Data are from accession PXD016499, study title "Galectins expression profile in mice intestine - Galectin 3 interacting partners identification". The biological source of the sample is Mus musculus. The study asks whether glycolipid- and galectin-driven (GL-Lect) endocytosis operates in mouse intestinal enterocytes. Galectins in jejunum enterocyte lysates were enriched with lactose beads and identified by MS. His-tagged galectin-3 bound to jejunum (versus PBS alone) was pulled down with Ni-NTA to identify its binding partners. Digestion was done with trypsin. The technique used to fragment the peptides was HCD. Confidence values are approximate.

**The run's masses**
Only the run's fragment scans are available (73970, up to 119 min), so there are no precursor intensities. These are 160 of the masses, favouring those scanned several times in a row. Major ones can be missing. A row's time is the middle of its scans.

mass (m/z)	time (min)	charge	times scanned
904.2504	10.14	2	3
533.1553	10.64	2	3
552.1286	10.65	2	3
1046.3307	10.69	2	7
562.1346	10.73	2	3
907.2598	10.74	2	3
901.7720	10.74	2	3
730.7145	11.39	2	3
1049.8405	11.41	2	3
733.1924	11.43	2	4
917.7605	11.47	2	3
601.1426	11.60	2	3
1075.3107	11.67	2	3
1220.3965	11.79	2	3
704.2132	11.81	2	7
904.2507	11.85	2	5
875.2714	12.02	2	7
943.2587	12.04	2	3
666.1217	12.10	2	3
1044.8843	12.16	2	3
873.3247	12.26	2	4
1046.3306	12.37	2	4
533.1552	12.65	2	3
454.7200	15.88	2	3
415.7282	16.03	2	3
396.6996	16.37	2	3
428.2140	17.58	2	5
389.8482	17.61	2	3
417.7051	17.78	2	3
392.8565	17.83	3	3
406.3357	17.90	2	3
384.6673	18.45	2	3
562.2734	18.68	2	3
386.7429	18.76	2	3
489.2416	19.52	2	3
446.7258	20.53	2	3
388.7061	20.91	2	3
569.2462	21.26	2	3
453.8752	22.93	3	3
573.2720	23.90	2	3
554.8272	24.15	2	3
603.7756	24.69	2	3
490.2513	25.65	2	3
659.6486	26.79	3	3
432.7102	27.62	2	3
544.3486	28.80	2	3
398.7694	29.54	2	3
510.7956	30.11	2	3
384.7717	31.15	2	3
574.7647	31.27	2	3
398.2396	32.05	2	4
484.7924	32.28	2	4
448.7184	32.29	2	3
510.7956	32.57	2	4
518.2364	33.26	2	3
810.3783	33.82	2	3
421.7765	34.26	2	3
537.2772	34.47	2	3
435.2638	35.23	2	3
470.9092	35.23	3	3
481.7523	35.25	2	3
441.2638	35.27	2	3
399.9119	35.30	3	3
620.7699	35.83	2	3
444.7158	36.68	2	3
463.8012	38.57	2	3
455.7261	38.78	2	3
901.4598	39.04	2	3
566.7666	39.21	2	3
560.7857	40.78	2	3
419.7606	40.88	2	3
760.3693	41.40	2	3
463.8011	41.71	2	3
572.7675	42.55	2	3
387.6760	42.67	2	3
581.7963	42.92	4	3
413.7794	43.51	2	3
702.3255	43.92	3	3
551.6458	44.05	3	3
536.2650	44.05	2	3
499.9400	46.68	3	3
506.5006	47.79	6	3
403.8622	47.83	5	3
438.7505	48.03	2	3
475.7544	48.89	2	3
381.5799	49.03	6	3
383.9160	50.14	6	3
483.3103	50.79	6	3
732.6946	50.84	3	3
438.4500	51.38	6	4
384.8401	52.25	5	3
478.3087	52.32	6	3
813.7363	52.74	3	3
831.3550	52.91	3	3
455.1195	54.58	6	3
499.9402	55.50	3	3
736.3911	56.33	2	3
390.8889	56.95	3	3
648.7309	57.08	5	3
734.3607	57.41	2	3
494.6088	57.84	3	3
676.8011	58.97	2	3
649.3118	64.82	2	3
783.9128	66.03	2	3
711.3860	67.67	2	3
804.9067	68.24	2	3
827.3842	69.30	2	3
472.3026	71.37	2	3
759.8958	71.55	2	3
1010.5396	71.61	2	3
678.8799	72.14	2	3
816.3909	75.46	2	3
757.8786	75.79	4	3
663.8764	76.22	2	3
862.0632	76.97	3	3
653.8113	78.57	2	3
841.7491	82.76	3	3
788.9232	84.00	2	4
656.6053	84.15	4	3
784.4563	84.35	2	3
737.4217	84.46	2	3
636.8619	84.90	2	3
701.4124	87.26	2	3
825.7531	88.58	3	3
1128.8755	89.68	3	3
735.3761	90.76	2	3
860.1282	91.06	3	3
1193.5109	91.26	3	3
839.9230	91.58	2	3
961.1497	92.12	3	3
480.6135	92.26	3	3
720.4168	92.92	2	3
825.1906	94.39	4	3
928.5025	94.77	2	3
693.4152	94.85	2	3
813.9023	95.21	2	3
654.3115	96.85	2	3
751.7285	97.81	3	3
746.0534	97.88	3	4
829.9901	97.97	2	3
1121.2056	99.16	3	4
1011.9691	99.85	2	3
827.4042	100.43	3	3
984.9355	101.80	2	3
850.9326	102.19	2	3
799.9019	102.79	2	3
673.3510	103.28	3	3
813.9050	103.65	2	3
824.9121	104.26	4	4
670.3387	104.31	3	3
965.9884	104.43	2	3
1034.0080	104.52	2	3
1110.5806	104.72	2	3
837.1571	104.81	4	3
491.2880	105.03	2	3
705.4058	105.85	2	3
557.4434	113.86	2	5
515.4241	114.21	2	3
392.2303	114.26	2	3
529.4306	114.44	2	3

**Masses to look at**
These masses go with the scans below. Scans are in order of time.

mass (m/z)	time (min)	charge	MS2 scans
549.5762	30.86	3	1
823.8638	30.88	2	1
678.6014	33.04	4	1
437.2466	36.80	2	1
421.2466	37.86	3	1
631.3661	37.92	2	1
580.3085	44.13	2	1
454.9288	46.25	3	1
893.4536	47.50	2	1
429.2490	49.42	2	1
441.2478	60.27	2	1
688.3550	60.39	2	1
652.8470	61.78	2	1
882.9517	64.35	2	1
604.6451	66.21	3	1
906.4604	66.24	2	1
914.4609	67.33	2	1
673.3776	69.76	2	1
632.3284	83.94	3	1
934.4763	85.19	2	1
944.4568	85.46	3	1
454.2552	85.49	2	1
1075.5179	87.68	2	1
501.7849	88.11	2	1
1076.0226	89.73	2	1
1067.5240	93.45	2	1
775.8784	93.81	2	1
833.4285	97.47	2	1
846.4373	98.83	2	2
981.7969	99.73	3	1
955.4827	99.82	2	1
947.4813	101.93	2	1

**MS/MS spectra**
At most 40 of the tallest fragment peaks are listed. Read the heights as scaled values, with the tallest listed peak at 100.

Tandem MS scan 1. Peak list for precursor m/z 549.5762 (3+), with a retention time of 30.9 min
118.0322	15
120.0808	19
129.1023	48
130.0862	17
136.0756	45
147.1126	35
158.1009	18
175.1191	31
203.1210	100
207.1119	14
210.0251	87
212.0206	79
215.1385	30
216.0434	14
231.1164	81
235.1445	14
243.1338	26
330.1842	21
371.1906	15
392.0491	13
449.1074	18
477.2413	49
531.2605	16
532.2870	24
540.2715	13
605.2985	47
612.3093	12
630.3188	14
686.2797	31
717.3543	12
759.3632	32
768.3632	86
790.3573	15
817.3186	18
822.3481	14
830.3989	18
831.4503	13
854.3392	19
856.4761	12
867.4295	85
Best hit: LRGDTSEAMSC(+57.02)YEK
Probability: 0.90
Not ruled out: none
Peak assignments: {"y1": 147.1126, "y5": 686.2797, "y6": 817.3186, "b6": 630.3188, "b7": 759.3632, "b8": 830.3989, "y1-18": 129.1023, "y1-17": 130.0862, "b6-18": 612.3093, "imm(Y)": 136.0756}
Probably co-isolated: MVVYQGGTSR/2 at m/z 549.27, with y1 175.1191, b2 231.1164, b3 330.1842, y5 477.2413, y6 605.2985, y7 768.3632, y8 867.4295

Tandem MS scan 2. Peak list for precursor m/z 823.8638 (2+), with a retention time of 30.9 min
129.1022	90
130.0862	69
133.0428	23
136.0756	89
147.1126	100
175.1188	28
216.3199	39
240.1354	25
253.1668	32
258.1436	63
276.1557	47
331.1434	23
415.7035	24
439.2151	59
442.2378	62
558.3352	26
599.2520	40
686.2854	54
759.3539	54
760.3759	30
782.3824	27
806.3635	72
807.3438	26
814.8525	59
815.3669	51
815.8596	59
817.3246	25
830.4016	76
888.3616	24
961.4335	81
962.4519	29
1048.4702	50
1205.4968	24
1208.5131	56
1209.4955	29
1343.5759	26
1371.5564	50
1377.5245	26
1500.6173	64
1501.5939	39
Same neutral mass as scan 1, in a different charge state and at about the same time. Shared peaks include that scan's b7, b8, y1, y5 and y6.
Best hit: LRGDTSEAMSC(+57.02)YEK
Probability: 0.99
Not ruled out: none
Peak assignments: {"y1": 147.1126, "y2": 276.1557, "y3": 439.2151, "y4": 599.2520, "y5": 686.2854, "y6": 817.3246, "y7": 888.3616, "y10": 1205.4968, "y12": 1377.5245, "b4": 442.2378, "b7": 759.3539, "b8": 830.4016, "b8^2": 415.7035, "b9": 961.4335, "b10": 1048.4702, "b11": 1208.5131, "b12": 1371.5564, "b13": 1500.6173, "y1-18": 129.1022, "y1-17": 130.0862, "y2-18": 258.1436, "b2-17": 253.1668, "a12": 1343.5759, "parent-18^2": 814.8525, "imm(C(cam))": 133.0428, "imm(Y)": 136.0756}

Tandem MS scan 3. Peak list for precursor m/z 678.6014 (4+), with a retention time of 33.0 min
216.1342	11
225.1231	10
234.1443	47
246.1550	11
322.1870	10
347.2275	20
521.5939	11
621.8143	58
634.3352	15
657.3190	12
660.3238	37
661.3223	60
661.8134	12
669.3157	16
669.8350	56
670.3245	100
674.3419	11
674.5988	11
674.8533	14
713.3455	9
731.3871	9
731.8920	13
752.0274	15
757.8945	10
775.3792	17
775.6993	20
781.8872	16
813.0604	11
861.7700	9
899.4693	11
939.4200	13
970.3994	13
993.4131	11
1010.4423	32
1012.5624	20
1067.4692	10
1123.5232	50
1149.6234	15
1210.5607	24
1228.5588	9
Best hit: TSNRPLMVIHHLDEC(+57.02)PHSQALKK
Probability: 0.90
Not ruled out: none
Peak assignments: {"y13^2": 781.8872, "y13^3": 521.5939, "b8": 899.4693, "b9": 1012.5624, "b10": 1149.6234, "b13^2": 757.8945, "b20^3": 775.3792, "b21^3": 813.0604, "b21-17^2": 1210.5607, "parent-17^4": 674.3419, "parent-17^4 isotope": 674.5988, "parent-17^4 2nd isotope": 674.8533}

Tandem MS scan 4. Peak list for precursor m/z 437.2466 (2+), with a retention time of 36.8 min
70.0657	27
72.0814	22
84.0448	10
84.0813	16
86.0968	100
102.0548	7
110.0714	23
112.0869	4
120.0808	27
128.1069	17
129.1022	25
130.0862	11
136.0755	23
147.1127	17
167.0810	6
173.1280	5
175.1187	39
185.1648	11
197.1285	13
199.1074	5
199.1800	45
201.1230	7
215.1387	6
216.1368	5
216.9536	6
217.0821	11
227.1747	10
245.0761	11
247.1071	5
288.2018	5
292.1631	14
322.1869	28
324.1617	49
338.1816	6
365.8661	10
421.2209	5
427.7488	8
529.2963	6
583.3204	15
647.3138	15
Best hit: LLPEM(+15.99)VR
Probability: 0.75
Not ruled out: another sequence or form - 0.25
Peak assignments: {"y1": 175.1187, "y3": 421.2209, "y5": 647.3138, "y5^2": 324.1617, "b2": 227.1747, "y5-64": 583.3204, "y5-64^2": 292.1631, "a2": 199.1800, "imm(P)": 70.0657, "imm(V)": 72.0814, "imm(E-18)": 84.0448, "imm(L/I)": 86.0968, "imm(E)": 102.0548, "imm(R-17)": 112.0869}

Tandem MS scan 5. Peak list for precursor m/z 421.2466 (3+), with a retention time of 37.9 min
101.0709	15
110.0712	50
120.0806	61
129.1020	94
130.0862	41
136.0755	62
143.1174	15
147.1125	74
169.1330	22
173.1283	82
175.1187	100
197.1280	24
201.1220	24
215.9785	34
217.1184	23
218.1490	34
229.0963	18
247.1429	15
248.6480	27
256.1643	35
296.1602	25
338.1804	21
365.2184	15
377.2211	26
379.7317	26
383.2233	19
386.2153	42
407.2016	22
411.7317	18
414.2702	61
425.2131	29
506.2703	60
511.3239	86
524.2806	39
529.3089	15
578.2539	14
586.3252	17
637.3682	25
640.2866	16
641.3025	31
Best hit: SLHSVINPPVAK
Probability: 0.99
Not ruled out: none
Peak assignments: {"y1": 147.1125, "y2": 218.1490, "y4": 414.2702, "y5": 511.3239, "y5^2": 256.1643, "b2": 201.1220, "b3": 338.1804, "b4": 425.2131, "b5": 524.2806, "b6": 637.3682, "y1-18": 129.1020, "y1-17": 130.0862, "b4-18": 407.2016, "b5-18": 506.2703, "a2": 173.1283, "internal PV-28": 169.1330, "internal PV": 197.1280, "internal PPVA": 365.2184, "imm(H)": 110.0712}

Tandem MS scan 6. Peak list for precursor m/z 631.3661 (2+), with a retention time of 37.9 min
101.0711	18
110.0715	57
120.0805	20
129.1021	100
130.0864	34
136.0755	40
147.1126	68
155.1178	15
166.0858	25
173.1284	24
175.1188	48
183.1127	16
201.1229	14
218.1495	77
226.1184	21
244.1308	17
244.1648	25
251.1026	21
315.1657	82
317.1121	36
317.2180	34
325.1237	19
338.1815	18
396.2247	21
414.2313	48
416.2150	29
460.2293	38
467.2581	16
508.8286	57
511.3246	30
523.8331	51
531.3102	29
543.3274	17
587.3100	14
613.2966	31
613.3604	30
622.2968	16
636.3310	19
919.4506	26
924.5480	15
Same neutral mass as scan 5, at another charge and at about the same time. The peaks in common include that scan's b2, b3, y1, y2 and y5.
Best hit: SLHSVINPPVAK
Probability: 0.99
Not ruled out: none
Peak assignments: {"y1": 147.1126, "y2": 218.1495, "y3": 317.2180, "y5": 511.3246, "y9": 924.5480, "y10^2": 531.3102, "b2": 201.1229, "b3": 338.1815, "y1-18": 129.1021, "y1-17": 130.0864, "b2-18": 183.1127, "a2": 173.1284, "internal SVIN": 414.2313, "imm(H)": 110.0715}

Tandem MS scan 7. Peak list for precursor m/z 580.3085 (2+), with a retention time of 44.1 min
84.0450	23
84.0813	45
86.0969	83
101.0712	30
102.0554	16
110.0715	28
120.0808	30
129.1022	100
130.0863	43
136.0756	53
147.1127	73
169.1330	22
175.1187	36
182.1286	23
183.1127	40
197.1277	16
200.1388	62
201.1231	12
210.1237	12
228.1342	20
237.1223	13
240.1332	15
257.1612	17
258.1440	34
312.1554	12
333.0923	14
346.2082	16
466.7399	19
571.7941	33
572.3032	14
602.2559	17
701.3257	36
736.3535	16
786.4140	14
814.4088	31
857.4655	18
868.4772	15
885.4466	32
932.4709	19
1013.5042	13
Best hit: QVPVDVVEM(+15.99)K
Probability: 0.90
Not ruled out: none
Peak assignments: {"y1": 147.1127, "y6": 736.3535, "y8": 932.4709, "y8^2": 466.7399, "b2": 228.1342, "b9": 1013.5042, "y1-18": 129.1022, "y1-17": 130.0863, "y8-64": 868.4772, "b2-18": 210.1237, "a1": 101.0712, "a2": 200.1388, "parent-17^2": 571.7941, "internal PVD": 312.1554, "imm(E-18)": 84.0450, "imm(K-17)": 84.0813, "imm(E)": 102.0554}

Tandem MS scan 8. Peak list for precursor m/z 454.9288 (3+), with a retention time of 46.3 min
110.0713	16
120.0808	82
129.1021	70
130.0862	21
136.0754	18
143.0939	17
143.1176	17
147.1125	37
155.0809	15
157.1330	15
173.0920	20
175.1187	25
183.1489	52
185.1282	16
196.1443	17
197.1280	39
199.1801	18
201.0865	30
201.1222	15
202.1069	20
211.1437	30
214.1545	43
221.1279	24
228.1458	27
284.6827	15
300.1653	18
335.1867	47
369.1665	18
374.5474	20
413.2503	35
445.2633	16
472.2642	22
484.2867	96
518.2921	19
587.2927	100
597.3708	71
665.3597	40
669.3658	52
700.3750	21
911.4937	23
Best hit: QLPILEPGDKPR
Probability: 0.90
Not ruled out: none
Peak assignments: {"y1": 175.1187, "y6": 669.3658, "y6^2": 335.1867, "y8": 911.4937, "y10^3": 374.5474, "a2": 214.1545}
Probably co-isolated: RAPFDLFENKK/3 at m/z 455.58, with y1 147.1125, b2 228.1458, b4 472.2642, y4 518.2921, b5 587.2927, y5 665.3597, b6 700.3750

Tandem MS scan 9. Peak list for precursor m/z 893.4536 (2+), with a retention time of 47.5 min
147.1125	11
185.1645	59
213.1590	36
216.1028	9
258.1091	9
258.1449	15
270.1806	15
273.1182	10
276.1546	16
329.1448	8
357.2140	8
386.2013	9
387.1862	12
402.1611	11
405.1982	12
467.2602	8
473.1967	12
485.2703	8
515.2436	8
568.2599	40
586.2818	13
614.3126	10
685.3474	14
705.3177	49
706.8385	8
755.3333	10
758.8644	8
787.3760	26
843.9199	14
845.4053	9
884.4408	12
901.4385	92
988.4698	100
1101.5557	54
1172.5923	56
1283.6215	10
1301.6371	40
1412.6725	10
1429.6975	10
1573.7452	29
Best hit: VLGSQEALSPVHYEEK
Probability: 0.99
Not ruled out: none
Peak assignments: {"y1": 147.1125, "y2": 276.1546, "y3": 405.1982, "y4": 568.2599, "y5": 705.3177, "y7": 901.4385, "y8": 988.4698, "y9": 1101.5557, "y10": 1172.5923, "y11": 1301.6371, "y12": 1429.6975, "y13^2": 758.8644, "y14": 1573.7452, "y14^2": 787.3760, "y15^2": 843.9199, "b2": 213.1590, "b3": 270.1806, "b4": 357.2140, "b5": 485.2703, "b6": 614.3126, "b7": 685.3474, "y2-18": 258.1449, "y3-18": 387.1862, "y11-18": 1283.6215, "y12-17": 1412.6725, "y12-17^2": 706.8385, "b5-18": 467.2602, "a2": 185.1645, "parent-18^2": 884.4408, "internal QE": 258.1091, "internal GSQ": 273.1182, "internal QEA": 329.1448, "internal LGSQ": 386.2013, "internal GSQE": 402.1611, "internal PVHYEE": 755.3333}

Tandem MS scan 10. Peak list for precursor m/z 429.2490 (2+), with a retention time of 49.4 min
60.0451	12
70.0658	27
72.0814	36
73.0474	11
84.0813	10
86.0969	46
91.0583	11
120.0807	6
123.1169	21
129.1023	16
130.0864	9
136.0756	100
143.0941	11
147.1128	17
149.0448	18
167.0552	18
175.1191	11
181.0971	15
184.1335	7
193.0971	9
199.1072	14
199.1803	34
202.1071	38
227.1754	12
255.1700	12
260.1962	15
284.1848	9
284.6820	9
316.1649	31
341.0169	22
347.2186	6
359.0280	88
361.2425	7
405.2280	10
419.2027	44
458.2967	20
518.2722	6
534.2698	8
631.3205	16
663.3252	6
Best hit: LLPEMVR
Probability: 0.95
Not ruled out: none
Peak assignments: {"y1": 175.1191, "y3": 405.2280, "y4": 534.2698, "y5": 631.3205, "y5^2": 316.1649, "b2": 227.1754, "a2": 199.1803, "imm(P)": 70.0658, "imm(V)": 72.0814, "imm(L/I)": 86.0969}

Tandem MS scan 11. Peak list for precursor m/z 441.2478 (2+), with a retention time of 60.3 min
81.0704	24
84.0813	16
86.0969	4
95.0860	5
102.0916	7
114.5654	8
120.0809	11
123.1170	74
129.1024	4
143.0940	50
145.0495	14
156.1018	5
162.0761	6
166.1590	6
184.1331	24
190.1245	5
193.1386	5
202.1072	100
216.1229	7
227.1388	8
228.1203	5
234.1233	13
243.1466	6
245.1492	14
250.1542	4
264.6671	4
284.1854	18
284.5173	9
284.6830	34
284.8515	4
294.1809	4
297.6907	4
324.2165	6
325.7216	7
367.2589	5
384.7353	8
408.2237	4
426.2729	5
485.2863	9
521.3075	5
Best hit: NFVINFK
Probability: 0.90
Not ruled out: none
Peak assignments: {"y2": 294.1809, "y3": 408.2237, "y4": 521.3075, "y1-18": 129.1024, "a2": 234.1233, "imm(K-17)": 84.0813, "imm(L/I)": 86.0969, "imm(F)": 120.0809}

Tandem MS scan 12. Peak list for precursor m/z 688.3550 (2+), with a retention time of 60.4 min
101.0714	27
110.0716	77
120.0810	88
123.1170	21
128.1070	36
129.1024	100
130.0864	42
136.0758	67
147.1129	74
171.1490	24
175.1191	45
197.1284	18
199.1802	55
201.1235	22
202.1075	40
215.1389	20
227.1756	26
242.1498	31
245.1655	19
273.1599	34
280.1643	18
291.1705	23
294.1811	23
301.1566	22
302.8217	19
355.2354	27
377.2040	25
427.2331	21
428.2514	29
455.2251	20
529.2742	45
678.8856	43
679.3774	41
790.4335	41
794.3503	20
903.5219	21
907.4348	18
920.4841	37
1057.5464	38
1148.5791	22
Best hit: none found

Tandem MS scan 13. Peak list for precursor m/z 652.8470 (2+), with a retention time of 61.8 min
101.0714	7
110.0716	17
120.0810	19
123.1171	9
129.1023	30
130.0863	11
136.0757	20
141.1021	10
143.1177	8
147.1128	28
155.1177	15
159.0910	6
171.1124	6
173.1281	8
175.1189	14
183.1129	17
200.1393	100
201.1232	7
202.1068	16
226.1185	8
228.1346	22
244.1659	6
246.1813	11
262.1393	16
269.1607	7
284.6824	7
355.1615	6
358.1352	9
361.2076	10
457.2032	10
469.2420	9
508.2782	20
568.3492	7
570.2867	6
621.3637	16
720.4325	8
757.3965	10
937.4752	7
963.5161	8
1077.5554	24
Best hit: NINDQVLFVDK
Probability: 0.99
Not ruled out: none
Peak assignments: {"y1": 147.1128, "y2": 262.1393, "y3": 361.2076, "y4": 508.2782, "y5": 621.3637, "y6": 720.4325, "y8": 963.5161, "y9": 1077.5554, "b2": 228.1346, "b4": 457.2032, "y1-18": 129.1023, "y1-17": 130.0863, "a2": 200.1393, "internal NDQ": 358.1352, "imm(Q)": 101.0714, "imm(F)": 120.0810}

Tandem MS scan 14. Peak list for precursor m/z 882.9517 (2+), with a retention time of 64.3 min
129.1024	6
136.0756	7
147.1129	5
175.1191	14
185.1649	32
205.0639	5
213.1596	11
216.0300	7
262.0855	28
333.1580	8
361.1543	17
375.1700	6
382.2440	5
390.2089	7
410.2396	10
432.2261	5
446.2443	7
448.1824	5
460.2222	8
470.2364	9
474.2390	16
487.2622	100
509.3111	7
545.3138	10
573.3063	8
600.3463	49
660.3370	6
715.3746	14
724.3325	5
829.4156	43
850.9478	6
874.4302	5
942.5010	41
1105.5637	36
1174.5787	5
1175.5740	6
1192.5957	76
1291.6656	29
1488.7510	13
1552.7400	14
Best hit: LVGGM(+15.99)VSYLNDLPSQR
Probability: 0.99
Not ruled out: none
Peak assignments: {"y1": 175.1191, "y3": 390.2089, "y4": 487.2622, "y5": 600.3463, "y6": 715.3746, "y7": 829.4156, "y8": 942.5010, "y9": 1105.5637, "y10": 1192.5957, "y11": 1291.6656, "y14": 1552.7400, "b2": 213.1596, "b5": 474.2390, "b6": 573.3063, "b7": 660.3370, "y4-17": 470.2364, "y10-18": 1174.5787, "y10-17": 1175.5740, "y14-64": 1488.7510, "b5-64": 410.2396, "b6-64": 509.3111, "a2": 185.1649, "a5": 446.2443, "a6": 545.3138, "parent-64^2": 850.9478, "parent-17^2": 874.4302, "internal GM(+15.99)": 205.0639, "internal GGM(+15.99)": 262.0855, "internal VGGM(+15.99)": 361.1543, "imm(Y)": 136.0756}

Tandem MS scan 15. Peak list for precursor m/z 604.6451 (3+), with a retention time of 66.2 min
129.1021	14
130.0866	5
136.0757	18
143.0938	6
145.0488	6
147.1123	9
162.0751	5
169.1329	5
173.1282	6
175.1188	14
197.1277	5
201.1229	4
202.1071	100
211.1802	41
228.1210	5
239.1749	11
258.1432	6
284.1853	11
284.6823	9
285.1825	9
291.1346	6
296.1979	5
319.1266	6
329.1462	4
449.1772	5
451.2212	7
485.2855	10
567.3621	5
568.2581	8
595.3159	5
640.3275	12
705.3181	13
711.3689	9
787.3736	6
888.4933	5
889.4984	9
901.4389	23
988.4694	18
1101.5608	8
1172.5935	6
Against scan 9, this peptide measures about 26.02 Da heavier. Recurring here: that scan's y1, y4, y5, y7, y8, y9, y10 and y14^2. Shifted by that mass: scan 9's b2 to 239.1749, b3 to 296.1979, b6 to 640.3275, b7 to 711.3689.
Best hit: (+26.02)-VLGSQEALSPVHYEEK
Probability: 0.85
Not ruled out: another sequence or form - 0.15
Peak assignments: {"y1": 147.1123, "y4": 568.2581, "y5": 705.3181, "y7": 901.4389, "y7^2": 451.2212, "y8": 988.4694, "y9": 1101.5608, "y10": 1172.5935, "y14^2": 787.3736, "b2": 239.1749, "b3": 296.1979, "b6": 640.3275, "b7": 711.3689, "y1-18": 129.1021, "y1-17": 130.0866, "y2-18": 258.1432, "a2": 211.1802, "internal PV-28": 169.1329, "internal LS-28": 173.1282, "internal PV": 197.1277, "internal LS": 201.1229, "internal QEA": 329.1462, "imm(Y)": 136.0757}

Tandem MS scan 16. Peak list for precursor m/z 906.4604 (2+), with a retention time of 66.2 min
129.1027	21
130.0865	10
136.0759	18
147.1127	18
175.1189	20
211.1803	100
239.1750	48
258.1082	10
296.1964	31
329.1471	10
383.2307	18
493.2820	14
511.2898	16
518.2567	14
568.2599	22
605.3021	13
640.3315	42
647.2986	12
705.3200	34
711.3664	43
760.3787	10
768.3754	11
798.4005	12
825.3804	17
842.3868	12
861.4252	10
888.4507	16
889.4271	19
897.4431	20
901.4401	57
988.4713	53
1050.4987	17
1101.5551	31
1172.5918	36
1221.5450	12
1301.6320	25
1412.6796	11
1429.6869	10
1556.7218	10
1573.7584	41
Same neutral mass as scan 15, in a different charge state and at about the same time. The peaks in common include that scan's b7, y1, y4, y5, y7, y8, y9 and y10.
Best hit: (+26.02)-VLGSQEALSPVHYEEK
Probability: 0.90
Not ruled out: none
Peak assignments: {"y1": 147.1127, "y4": 568.2599, "y5": 705.3200, "y7": 901.4401, "y8": 988.4713, "y9": 1101.5551, "y10": 1172.5918, "y11": 1301.6320, "y12": 1429.6869, "y14": 1573.7584, "b2": 239.1750, "b3": 296.1964, "b4": 383.2307, "b5": 511.2898, "b6": 640.3315, "b7": 711.3664, "y1-18": 129.1027, "y1-17": 130.0865, "y12-17": 1412.6796, "y14-17": 1556.7218, "b14-17^2": 760.3787, "a2": 211.1803, "internal QE": 258.1082, "internal QEA": 329.1471, "imm(Y)": 136.0759}

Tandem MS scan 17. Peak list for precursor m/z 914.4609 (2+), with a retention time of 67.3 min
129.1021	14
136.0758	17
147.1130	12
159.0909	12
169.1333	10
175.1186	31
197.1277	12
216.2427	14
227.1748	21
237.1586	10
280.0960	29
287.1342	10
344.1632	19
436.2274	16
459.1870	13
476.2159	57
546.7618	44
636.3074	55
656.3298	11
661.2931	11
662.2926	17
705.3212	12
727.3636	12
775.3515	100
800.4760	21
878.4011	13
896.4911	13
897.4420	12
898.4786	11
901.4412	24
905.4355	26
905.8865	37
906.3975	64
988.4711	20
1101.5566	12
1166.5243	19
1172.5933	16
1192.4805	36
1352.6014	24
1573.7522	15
Best hit: (+42.01)-VLGSQEALSPVHYEEK
Probability: 0.40
Not ruled out: another sequence or form - 0.60
Peak assignments: {"y1": 147.1130, "y5": 705.3212, "y7": 901.4412, "y8": 988.4711, "y9": 1101.5566, "y10": 1172.5933, "y14": 1573.7522, "b6": 656.3298, "b7": 727.3636, "y1-18": 129.1021, "b2-18": 237.1586, "a2": 227.1748, "imm(Y)": 136.0758}

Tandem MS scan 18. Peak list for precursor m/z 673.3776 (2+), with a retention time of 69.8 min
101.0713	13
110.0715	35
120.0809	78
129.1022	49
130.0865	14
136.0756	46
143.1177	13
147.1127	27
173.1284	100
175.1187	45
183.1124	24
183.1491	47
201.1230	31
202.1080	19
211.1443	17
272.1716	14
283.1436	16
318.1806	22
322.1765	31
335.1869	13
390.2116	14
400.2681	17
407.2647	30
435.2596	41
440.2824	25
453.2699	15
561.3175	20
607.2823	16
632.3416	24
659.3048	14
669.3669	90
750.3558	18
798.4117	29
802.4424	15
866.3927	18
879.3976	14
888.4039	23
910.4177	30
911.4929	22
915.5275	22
Against scan 8, the neutral mass is about 17.02 Da lighter. Shared peaks include that scan's y1, y6, y6^2 and y8.
Best hit: (-17.03)-QLPILEPGDKPR
Probability: 0.99
Not ruled out: none
Peak assignments: {"y1": 175.1187, "y2": 272.1716, "y3": 400.2681, "y6": 669.3669, "y6^2": 335.1869, "y7": 798.4117, "y8": 911.4929, "y10^2": 561.3175, "b3": 322.1765, "b4": 435.2596, "a4": 407.2647, "internal PILE": 453.2699, "imm(Q)": 101.0713}

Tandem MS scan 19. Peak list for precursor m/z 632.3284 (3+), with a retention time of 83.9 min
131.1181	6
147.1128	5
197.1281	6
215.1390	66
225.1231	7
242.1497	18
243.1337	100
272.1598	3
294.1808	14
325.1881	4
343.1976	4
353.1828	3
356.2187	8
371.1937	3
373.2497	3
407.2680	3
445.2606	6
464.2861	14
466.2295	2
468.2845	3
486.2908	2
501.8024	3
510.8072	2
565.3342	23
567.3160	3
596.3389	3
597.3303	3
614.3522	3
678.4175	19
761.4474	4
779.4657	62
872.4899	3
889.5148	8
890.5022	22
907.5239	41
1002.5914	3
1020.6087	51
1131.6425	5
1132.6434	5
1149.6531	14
Best hit: not identified
A peptide near this m/z would explain some peaks: IEIQTLTGLFK/2 at m/z 631.87, with y1 147.1128, b2 243.1337, y2 294.1808, b3 356.2187, y3 407.2680, y4 464.2861, y5 565.3342, y6 678.4175, y7 779.4657, y8 907.5239, y9 1020.6087, y10 1149.6531

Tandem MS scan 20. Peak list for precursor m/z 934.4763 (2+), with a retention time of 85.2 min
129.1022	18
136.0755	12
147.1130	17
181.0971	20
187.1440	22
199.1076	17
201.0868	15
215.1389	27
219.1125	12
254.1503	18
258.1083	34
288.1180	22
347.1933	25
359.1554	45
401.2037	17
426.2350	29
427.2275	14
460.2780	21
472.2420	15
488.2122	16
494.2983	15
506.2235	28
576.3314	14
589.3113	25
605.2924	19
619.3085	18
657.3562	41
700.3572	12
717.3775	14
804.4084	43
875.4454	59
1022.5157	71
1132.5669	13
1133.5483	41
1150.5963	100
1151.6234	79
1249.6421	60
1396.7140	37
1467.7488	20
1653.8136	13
Best hit: ITGEAFVQFASQELAEK
Probability: 0.99
Not ruled out: none
Peak assignments: {"y1": 147.1130, "y3": 347.1933, "y4": 460.2780, "y6": 717.3775, "y7": 804.4084, "y8": 875.4454, "y9": 1022.5157, "y11": 1249.6421, "y12": 1396.7140, "y13": 1467.7488, "y15": 1653.8136, "b2": 215.1389, "b4": 401.2037, "b5": 472.2420, "b6": 619.3085, "y1-18": 129.1022, "y10-18": 1132.5669, "b3-18": 254.1503, "a2": 187.1440, "internal EA": 201.0868, "internal AF": 219.1125, "internal QE": 258.1083, "internal TGE": 288.1180, "internal TGEA": 359.1554}

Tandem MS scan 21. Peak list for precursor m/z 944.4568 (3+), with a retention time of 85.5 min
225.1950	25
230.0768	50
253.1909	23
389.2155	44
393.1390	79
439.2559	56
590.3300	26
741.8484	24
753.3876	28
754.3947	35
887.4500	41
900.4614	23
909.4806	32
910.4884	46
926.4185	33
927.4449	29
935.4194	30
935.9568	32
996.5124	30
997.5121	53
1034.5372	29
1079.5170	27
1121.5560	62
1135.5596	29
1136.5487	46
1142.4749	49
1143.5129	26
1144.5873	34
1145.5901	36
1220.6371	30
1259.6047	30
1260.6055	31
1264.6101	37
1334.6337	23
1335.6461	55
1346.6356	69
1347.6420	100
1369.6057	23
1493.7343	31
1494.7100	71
Best hit: VPEDTPASETDINLEVSFAEQAVNQK
Probability: 0.90
Not ruled out: none
Peak assignments: {"y3": 389.2155, "y8": 887.4500, "y9": 1034.5372, "y10": 1121.5560, "y11": 1220.6371, "b9": 926.4185, "b11": 1142.4749, "b13": 1369.6057, "y21-18^2": 1136.5487}

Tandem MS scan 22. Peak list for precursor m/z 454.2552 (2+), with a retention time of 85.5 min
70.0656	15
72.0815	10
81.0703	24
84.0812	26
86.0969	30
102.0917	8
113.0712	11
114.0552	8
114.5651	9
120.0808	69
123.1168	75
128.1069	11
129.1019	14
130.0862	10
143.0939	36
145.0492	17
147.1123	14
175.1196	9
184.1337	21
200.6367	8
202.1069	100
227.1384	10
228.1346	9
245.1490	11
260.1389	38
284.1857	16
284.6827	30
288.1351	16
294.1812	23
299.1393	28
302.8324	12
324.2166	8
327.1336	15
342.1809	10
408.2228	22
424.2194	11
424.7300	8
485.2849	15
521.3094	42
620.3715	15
Against scan 11, the neutral mass is about 26.01 Da heavier. Shared peaks include that scan's y2, y3 and y4.
Best hit: (+26.02)-NFVINFK
Probability: 0.85
Not ruled out: another sequence or form - 0.15
Peak assignments: {"y1": 147.1123, "y2": 294.1812, "y3": 408.2228, "y4": 521.3094, "y5": 620.3715, "b2": 288.1351, "y1-18": 129.1019, "y1-17": 130.0862, "a1": 113.0712, "a2": 260.1389, "imm(V)": 72.0815, "imm(K-17)": 84.0812, "imm(L/I)": 86.0969, "imm(F)": 120.0808}

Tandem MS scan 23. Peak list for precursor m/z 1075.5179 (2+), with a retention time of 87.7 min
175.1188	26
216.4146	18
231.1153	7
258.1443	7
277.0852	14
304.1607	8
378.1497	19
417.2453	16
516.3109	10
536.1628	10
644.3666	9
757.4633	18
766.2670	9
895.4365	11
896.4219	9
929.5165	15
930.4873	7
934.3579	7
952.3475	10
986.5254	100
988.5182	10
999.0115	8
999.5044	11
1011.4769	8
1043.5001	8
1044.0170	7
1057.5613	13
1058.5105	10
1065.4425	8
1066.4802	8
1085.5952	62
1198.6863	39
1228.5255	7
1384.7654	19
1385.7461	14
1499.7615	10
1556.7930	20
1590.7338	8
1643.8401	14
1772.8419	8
Best hit: MVM(+15.99)ESGDWLVGGDLQVLER
Probability: 0.95
Not ruled out: none
Peak assignments: {"y1": 175.1188, "y2": 304.1607, "y3": 417.2453, "y4": 516.3109, "y5": 644.3666, "y6": 757.4633, "y8": 929.5165, "y9": 986.5254, "y10": 1085.5952, "y11": 1198.6863, "y12": 1384.7654, "y13": 1499.7615, "y14": 1556.7930, "y15": 1643.8401, "b2": 231.1153, "b3": 378.1497, "b7": 766.2670, "b8": 952.3475, "b9": 1065.4425, "b8-18": 934.3579, "internal M(+15.99)E": 277.0852}

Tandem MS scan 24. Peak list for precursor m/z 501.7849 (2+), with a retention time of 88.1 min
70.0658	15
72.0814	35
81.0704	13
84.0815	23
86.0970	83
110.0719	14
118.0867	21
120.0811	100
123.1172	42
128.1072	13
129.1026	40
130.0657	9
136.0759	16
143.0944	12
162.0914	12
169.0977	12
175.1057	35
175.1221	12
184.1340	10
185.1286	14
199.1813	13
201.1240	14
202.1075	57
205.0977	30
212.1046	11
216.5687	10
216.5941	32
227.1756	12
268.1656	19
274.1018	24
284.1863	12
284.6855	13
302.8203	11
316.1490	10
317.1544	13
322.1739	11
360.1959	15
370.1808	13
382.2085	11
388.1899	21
Best hit: LSVNPAVFGV
Probability: 0.90
Not ruled out: none
Peak assignments: {"y1": 118.0867, "y2": 175.1057, "y3": 322.1739, "b2": 201.1240, "internal PAV": 268.1656, "internal VNPA": 382.2085, "imm(P)": 70.0658, "imm(V)": 72.0814, "imm(L/I)": 86.0970, "imm(F)": 120.0811}

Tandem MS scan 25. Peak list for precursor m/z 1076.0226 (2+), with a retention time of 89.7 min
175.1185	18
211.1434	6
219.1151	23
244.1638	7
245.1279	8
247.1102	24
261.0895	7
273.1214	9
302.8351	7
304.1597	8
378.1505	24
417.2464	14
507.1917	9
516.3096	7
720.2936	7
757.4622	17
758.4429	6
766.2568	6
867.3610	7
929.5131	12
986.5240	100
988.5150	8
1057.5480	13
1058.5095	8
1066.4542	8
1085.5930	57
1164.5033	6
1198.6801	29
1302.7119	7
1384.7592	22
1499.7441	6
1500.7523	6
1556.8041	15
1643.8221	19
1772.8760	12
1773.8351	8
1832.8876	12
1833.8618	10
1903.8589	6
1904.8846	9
Best hit: M(+15.99)VMESGDWLVGGDLQVLER via the M+1 peak
Probability: 0.95
Not ruled out: none
Peak assignments: {"y1": 175.1185, "y2": 304.1597, "y3": 417.2464, "y4": 516.3096, "y6": 757.4622, "y8": 929.5131, "y9": 986.5240, "y10": 1085.5930, "y11": 1198.6801, "y12": 1384.7592, "y14": 1556.8041, "y15": 1643.8221, "y16": 1772.8760, "b2": 247.1102, "b3": 378.1505, "b4": 507.1917, "b10": 1164.5033, "a2": 219.1151, "internal ME": 261.0895}

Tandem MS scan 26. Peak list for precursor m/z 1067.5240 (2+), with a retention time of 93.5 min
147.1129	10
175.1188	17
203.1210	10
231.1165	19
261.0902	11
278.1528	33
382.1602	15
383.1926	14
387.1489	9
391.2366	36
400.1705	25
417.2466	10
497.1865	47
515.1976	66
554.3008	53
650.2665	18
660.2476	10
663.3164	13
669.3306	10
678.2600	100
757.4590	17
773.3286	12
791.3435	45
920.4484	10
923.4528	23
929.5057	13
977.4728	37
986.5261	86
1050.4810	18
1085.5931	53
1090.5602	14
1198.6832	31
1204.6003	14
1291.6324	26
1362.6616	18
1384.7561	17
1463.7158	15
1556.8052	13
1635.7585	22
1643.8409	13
Against scan 23, the neutral mass is about 15.99 Da lighter. The peaks in common include that scan's y6, y8, y9, y10, y11, y12, y14 and y15.
Best hit: MVMESGDWLVGGDLQVLER
Probability: 0.99
Not ruled out: none
Peak assignments: {"y1": 175.1188, "y3": 417.2466, "y6": 757.4590, "y8": 929.5057, "y9": 986.5261, "y10": 1085.5931, "y11": 1198.6832, "y12": 1384.7561, "y14": 1556.8052, "y15": 1643.8409, "b2": 231.1165, "a2": 203.1210}
Probably co-isolated: SSDPLGDTASNLGSAVDELMR/2 at m/z 1068.00, with b4 387.1489, y5 663.3164, b8 773.3286, y8 920.4484, y9 977.4728, y10 1090.5602, y11 1204.6003, y12 1291.6324, y13 1362.6616, y14 1463.7158, y16 1635.7585

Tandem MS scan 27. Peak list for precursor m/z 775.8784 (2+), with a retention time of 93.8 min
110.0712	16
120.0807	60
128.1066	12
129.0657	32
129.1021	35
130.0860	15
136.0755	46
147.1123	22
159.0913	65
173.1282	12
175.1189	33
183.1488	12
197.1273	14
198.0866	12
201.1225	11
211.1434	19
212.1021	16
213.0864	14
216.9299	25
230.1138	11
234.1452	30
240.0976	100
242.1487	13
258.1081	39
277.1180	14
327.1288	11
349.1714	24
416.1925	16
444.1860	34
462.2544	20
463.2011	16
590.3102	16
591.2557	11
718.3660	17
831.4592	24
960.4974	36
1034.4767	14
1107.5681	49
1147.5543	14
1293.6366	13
Best hit: (+42.01)-SQWFELQQLDSK
Probability: 0.99
Not ruled out: none
Peak assignments: {"y1": 147.1123, "y2": 234.1452, "y3": 349.1714, "y4": 462.2544, "y5": 590.3102, "y6": 718.3660, "y7": 831.4592, "y8": 960.4974, "y9": 1107.5681, "y10": 1293.6366, "b2": 258.1081, "b3": 444.1860, "b4": 591.2557, "y1-18": 129.1021, "y1-17": 130.0860, "b2-18": 240.0976, "a2": 230.1138, "a3": 416.1925, "internal LQ": 242.1487, "internal FE": 277.1180, "imm(F)": 120.0807, "imm(W)": 159.0913}

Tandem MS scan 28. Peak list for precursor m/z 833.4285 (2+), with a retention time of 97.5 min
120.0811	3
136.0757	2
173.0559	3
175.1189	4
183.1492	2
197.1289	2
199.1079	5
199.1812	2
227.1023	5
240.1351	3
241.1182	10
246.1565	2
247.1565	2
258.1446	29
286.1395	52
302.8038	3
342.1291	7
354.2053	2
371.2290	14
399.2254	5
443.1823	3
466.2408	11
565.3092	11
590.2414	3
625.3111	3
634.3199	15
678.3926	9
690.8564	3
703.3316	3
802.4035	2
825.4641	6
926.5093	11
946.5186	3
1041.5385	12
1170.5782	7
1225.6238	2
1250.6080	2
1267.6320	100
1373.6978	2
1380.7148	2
Best hit: DGLLPEDTFIVGYAR
Probability: 0.99
Not ruled out: none
Peak assignments: {"y1": 175.1189, "y2": 246.1565, "y4": 466.2408, "y5": 565.3092, "y6": 678.3926, "y7": 825.4641, "y8": 926.5093, "y9": 1041.5385, "y10": 1170.5782, "y11": 1267.6320, "y11^2": 634.3199, "y12": 1380.7148, "y12^2": 690.8564, "b2": 173.0559, "b3": 286.1395, "b4": 399.2254, "y11-17": 1250.6080, "a3": 258.1446, "a4": 371.2290, "internal PE-28": 199.1079, "internal PE": 227.1023, "internal PED": 342.1291, "internal PEDTF": 590.2414, "internal PEDTFI": 703.3316, "imm(F)": 120.0811, "imm(Y)": 136.0757}

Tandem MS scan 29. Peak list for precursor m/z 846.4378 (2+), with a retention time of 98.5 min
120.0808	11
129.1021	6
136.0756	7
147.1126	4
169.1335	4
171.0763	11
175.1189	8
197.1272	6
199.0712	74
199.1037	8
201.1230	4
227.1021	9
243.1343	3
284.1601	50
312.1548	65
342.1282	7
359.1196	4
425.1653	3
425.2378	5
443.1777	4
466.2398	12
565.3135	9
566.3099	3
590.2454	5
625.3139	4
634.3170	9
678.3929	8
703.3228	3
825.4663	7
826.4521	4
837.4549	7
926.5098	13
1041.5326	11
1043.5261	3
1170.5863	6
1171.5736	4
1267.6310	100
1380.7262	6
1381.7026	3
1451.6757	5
Compared with scan 28, this peptide measures about 26.02 Da heavier. Shared peaks include scan 28's y6, y7, y8, y9, y10, y11, y11^2 and y12. Moved by the same mass: that scan's b2 to 199.0712, b3 to 312.1548, b4 to 425.2378.
Best hit: (+26.02)-DGLLPEDTFIVGYAR
Probability: 0.85
Not ruled out: another sequence or form - 0.15
Peak assignments: {"y1": 175.1189, "y4": 466.2398, "y5": 565.3135, "y6": 678.3929, "y7": 825.4663, "y8": 926.5098, "y9": 1041.5326, "y10": 1170.5863, "y11": 1267.6310, "y11^2": 634.3170, "y12": 1380.7262, "b2": 199.0712, "b3": 312.1548, "b4": 425.2378, "y11-18^2": 625.3139, "a2": 171.0763, "a3": 284.1601, "internal PE": 227.1021, "internal PED": 342.1282, "internal PEDT": 443.1777, "internal PEDTF": 590.2454, "imm(F)": 120.0808, "imm(Y)": 136.0756}

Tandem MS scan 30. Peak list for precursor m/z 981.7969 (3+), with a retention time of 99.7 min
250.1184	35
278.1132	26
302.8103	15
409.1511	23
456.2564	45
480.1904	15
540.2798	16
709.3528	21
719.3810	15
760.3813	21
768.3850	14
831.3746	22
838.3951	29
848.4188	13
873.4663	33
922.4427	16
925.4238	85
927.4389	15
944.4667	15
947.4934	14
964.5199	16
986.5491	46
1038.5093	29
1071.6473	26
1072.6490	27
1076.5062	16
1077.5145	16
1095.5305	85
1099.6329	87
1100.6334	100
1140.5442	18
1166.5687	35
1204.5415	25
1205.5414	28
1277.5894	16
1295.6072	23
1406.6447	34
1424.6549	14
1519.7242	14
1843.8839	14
Best hit: NYMAVLFTHAEELEEAGLSEEEYLR
Probability: 0.99
Not ruled out: none
Peak assignments: {"y5": 709.3528, "y6": 838.3951, "y7": 925.4238, "y8": 1038.5093, "y9": 1095.5305, "y10": 1166.5687, "y11": 1295.6072, "y12": 1424.6549, "b2": 278.1132, "b3": 409.1511, "b4": 480.1904, "b9": 1077.5145, "b11": 1277.5894, "b12": 1406.6447, "b13": 1519.7242, "b8-18": 922.4427, "a2": 250.1184}

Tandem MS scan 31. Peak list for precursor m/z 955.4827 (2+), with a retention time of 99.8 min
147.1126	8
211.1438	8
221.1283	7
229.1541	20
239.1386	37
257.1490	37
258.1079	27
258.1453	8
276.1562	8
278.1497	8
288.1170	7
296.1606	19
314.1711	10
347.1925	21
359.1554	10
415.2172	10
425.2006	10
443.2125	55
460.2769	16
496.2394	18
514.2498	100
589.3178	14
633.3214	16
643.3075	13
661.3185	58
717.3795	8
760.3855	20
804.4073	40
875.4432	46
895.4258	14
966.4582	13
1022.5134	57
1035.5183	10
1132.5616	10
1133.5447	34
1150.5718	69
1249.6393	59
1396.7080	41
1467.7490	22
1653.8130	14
Against scan 20, the neutral mass is about 42.01 Da heavier. Recurring here: that scan's y6, y7, y8, y9, y11, y12, y13 and y15. Shifted by that mass: that scan's b2 to 257.1490, b4 to 443.2125, b5 to 514.2498, b6 to 661.3185.
Best hit: (+42.01)-ITGEAFVQFASQELAEK
Probability: 0.60
Not ruled out: another sequence or form - 0.40
Peak assignments: {"y1": 147.1126, "y2": 276.1562, "y3": 347.1925, "y4": 460.2769, "y5": 589.3178, "y6": 717.3795, "y7": 804.4073, "y8": 875.4432, "y9": 1022.5134, "y10": 1150.5718, "y11": 1249.6393, "y12": 1396.7080, "y13": 1467.7490, "y15": 1653.8130, "b2": 257.1490, "b3": 314.1711, "b4": 443.2125, "b5": 514.2498, "b6": 661.3185, "b7": 760.3855, "b9": 1035.5183, "y2-18": 258.1453, "y10-18": 1132.5616, "y10-17": 1133.5447, "b2-18": 239.1386, "b3-18": 296.1606, "b4-18": 425.2006, "b5-18": 496.2394, "b6-18": 643.3075, "a2": 229.1541, "a4": 415.2172, "a6": 633.3214, "internal QE": 258.1079, "internal TGE": 288.1170, "internal TGEA": 359.1554}

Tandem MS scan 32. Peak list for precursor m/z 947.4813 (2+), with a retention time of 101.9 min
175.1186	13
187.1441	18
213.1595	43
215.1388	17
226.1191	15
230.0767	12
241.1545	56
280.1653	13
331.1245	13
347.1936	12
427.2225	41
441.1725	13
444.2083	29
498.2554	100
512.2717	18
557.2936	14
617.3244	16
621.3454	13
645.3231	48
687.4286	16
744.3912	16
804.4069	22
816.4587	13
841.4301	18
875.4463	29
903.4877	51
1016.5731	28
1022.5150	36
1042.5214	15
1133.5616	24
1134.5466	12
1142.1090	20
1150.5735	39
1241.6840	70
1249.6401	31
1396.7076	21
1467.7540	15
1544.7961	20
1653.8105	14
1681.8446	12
Compared with scan 20, this peptide measures about 26.01 Da heavier. Recurring here: scan 20's y3, y7, y8, y9, y11, y12, y13 and y15. Shifted by that mass: that scan's b2 to 241.1545, b4 to 427.2225, b5 to 498.2554, b6 to 645.3231.
Best hit: (+26.02)-ITGEAFVQFASQELAEK
Probability: 0.85
Not ruled out: another sequence or form - 0.15
Peak assignments: {"y3": 347.1936, "y7": 804.4069, "y8": 875.4463, "y9": 1022.5150, "y10": 1150.5735, "y11": 1249.6401, "y12": 1396.7076, "y13": 1467.7540, "y15": 1653.8105, "b2": 241.1545, "b4": 427.2225, "b5": 498.2554, "b6": 645.3231, "b7": 744.3912, "b3-18": 280.1653, "a2": 213.1595, "a6": 617.3244}

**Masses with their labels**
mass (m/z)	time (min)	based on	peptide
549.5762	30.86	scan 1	LRGDTSEAMSC(+57.02)YEK
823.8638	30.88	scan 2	LRGDTSEAMSC(+57.02)YEK
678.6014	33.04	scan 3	TSNRPLMVIHHLDEC(+57.02)PHSQALKK
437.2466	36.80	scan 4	LLPEM(+15.99)VR (uncertain)
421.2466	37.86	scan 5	SLHSVINPPVAK
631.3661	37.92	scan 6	SLHSVINPPVAK
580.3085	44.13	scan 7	QVPVDVVEM(+15.99)K
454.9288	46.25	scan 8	QLPILEPGDKPR
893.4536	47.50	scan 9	VLGSQEALSPVHYEEK
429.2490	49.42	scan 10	LLPEMVR
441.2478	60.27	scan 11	NFVINFK
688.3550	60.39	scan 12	unknown
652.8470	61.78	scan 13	NINDQVLFVDK
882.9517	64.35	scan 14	LVGGM(+15.99)VSYLNDLPSQR
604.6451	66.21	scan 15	(+26.02)-VLGSQEALSPVHYEEK
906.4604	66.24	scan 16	(+26.02)-VLGSQEALSPVHYEEK
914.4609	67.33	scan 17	(+42.01)-VLGSQEALSPVHYEEK (only a guess)
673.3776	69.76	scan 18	(-17.03)-QLPILEPGDKPR
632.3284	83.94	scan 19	unknown
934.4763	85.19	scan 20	ITGEAFVQFASQELAEK
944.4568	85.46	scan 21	VPEDTPASETDINLEVSFAEQAVNQK
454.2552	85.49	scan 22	(+26.02)-NFVINFK
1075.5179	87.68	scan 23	MVM(+15.99)ESGDWLVGGDLQVLER
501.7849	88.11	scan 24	LSVNPAVFGV
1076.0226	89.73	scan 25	M(+15.99)VMESGDWLVGGDLQVLER via the M+1 peak
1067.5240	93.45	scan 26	MVMESGDWLVGGDLQVLER
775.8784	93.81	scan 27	(+42.01)-SQWFELQQLDSK
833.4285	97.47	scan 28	DGLLPEDTFIVGYAR
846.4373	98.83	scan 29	(+26.02)-DGLLPEDTFIVGYAR
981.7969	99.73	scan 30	NYMAVLFTHAEELEEAGLSEEEYLR
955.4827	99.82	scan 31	(+42.01)-ITGEAFVQFASQELAEK (uncertain)
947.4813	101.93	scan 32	(+26.02)-ITGEAFVQFASQELAEK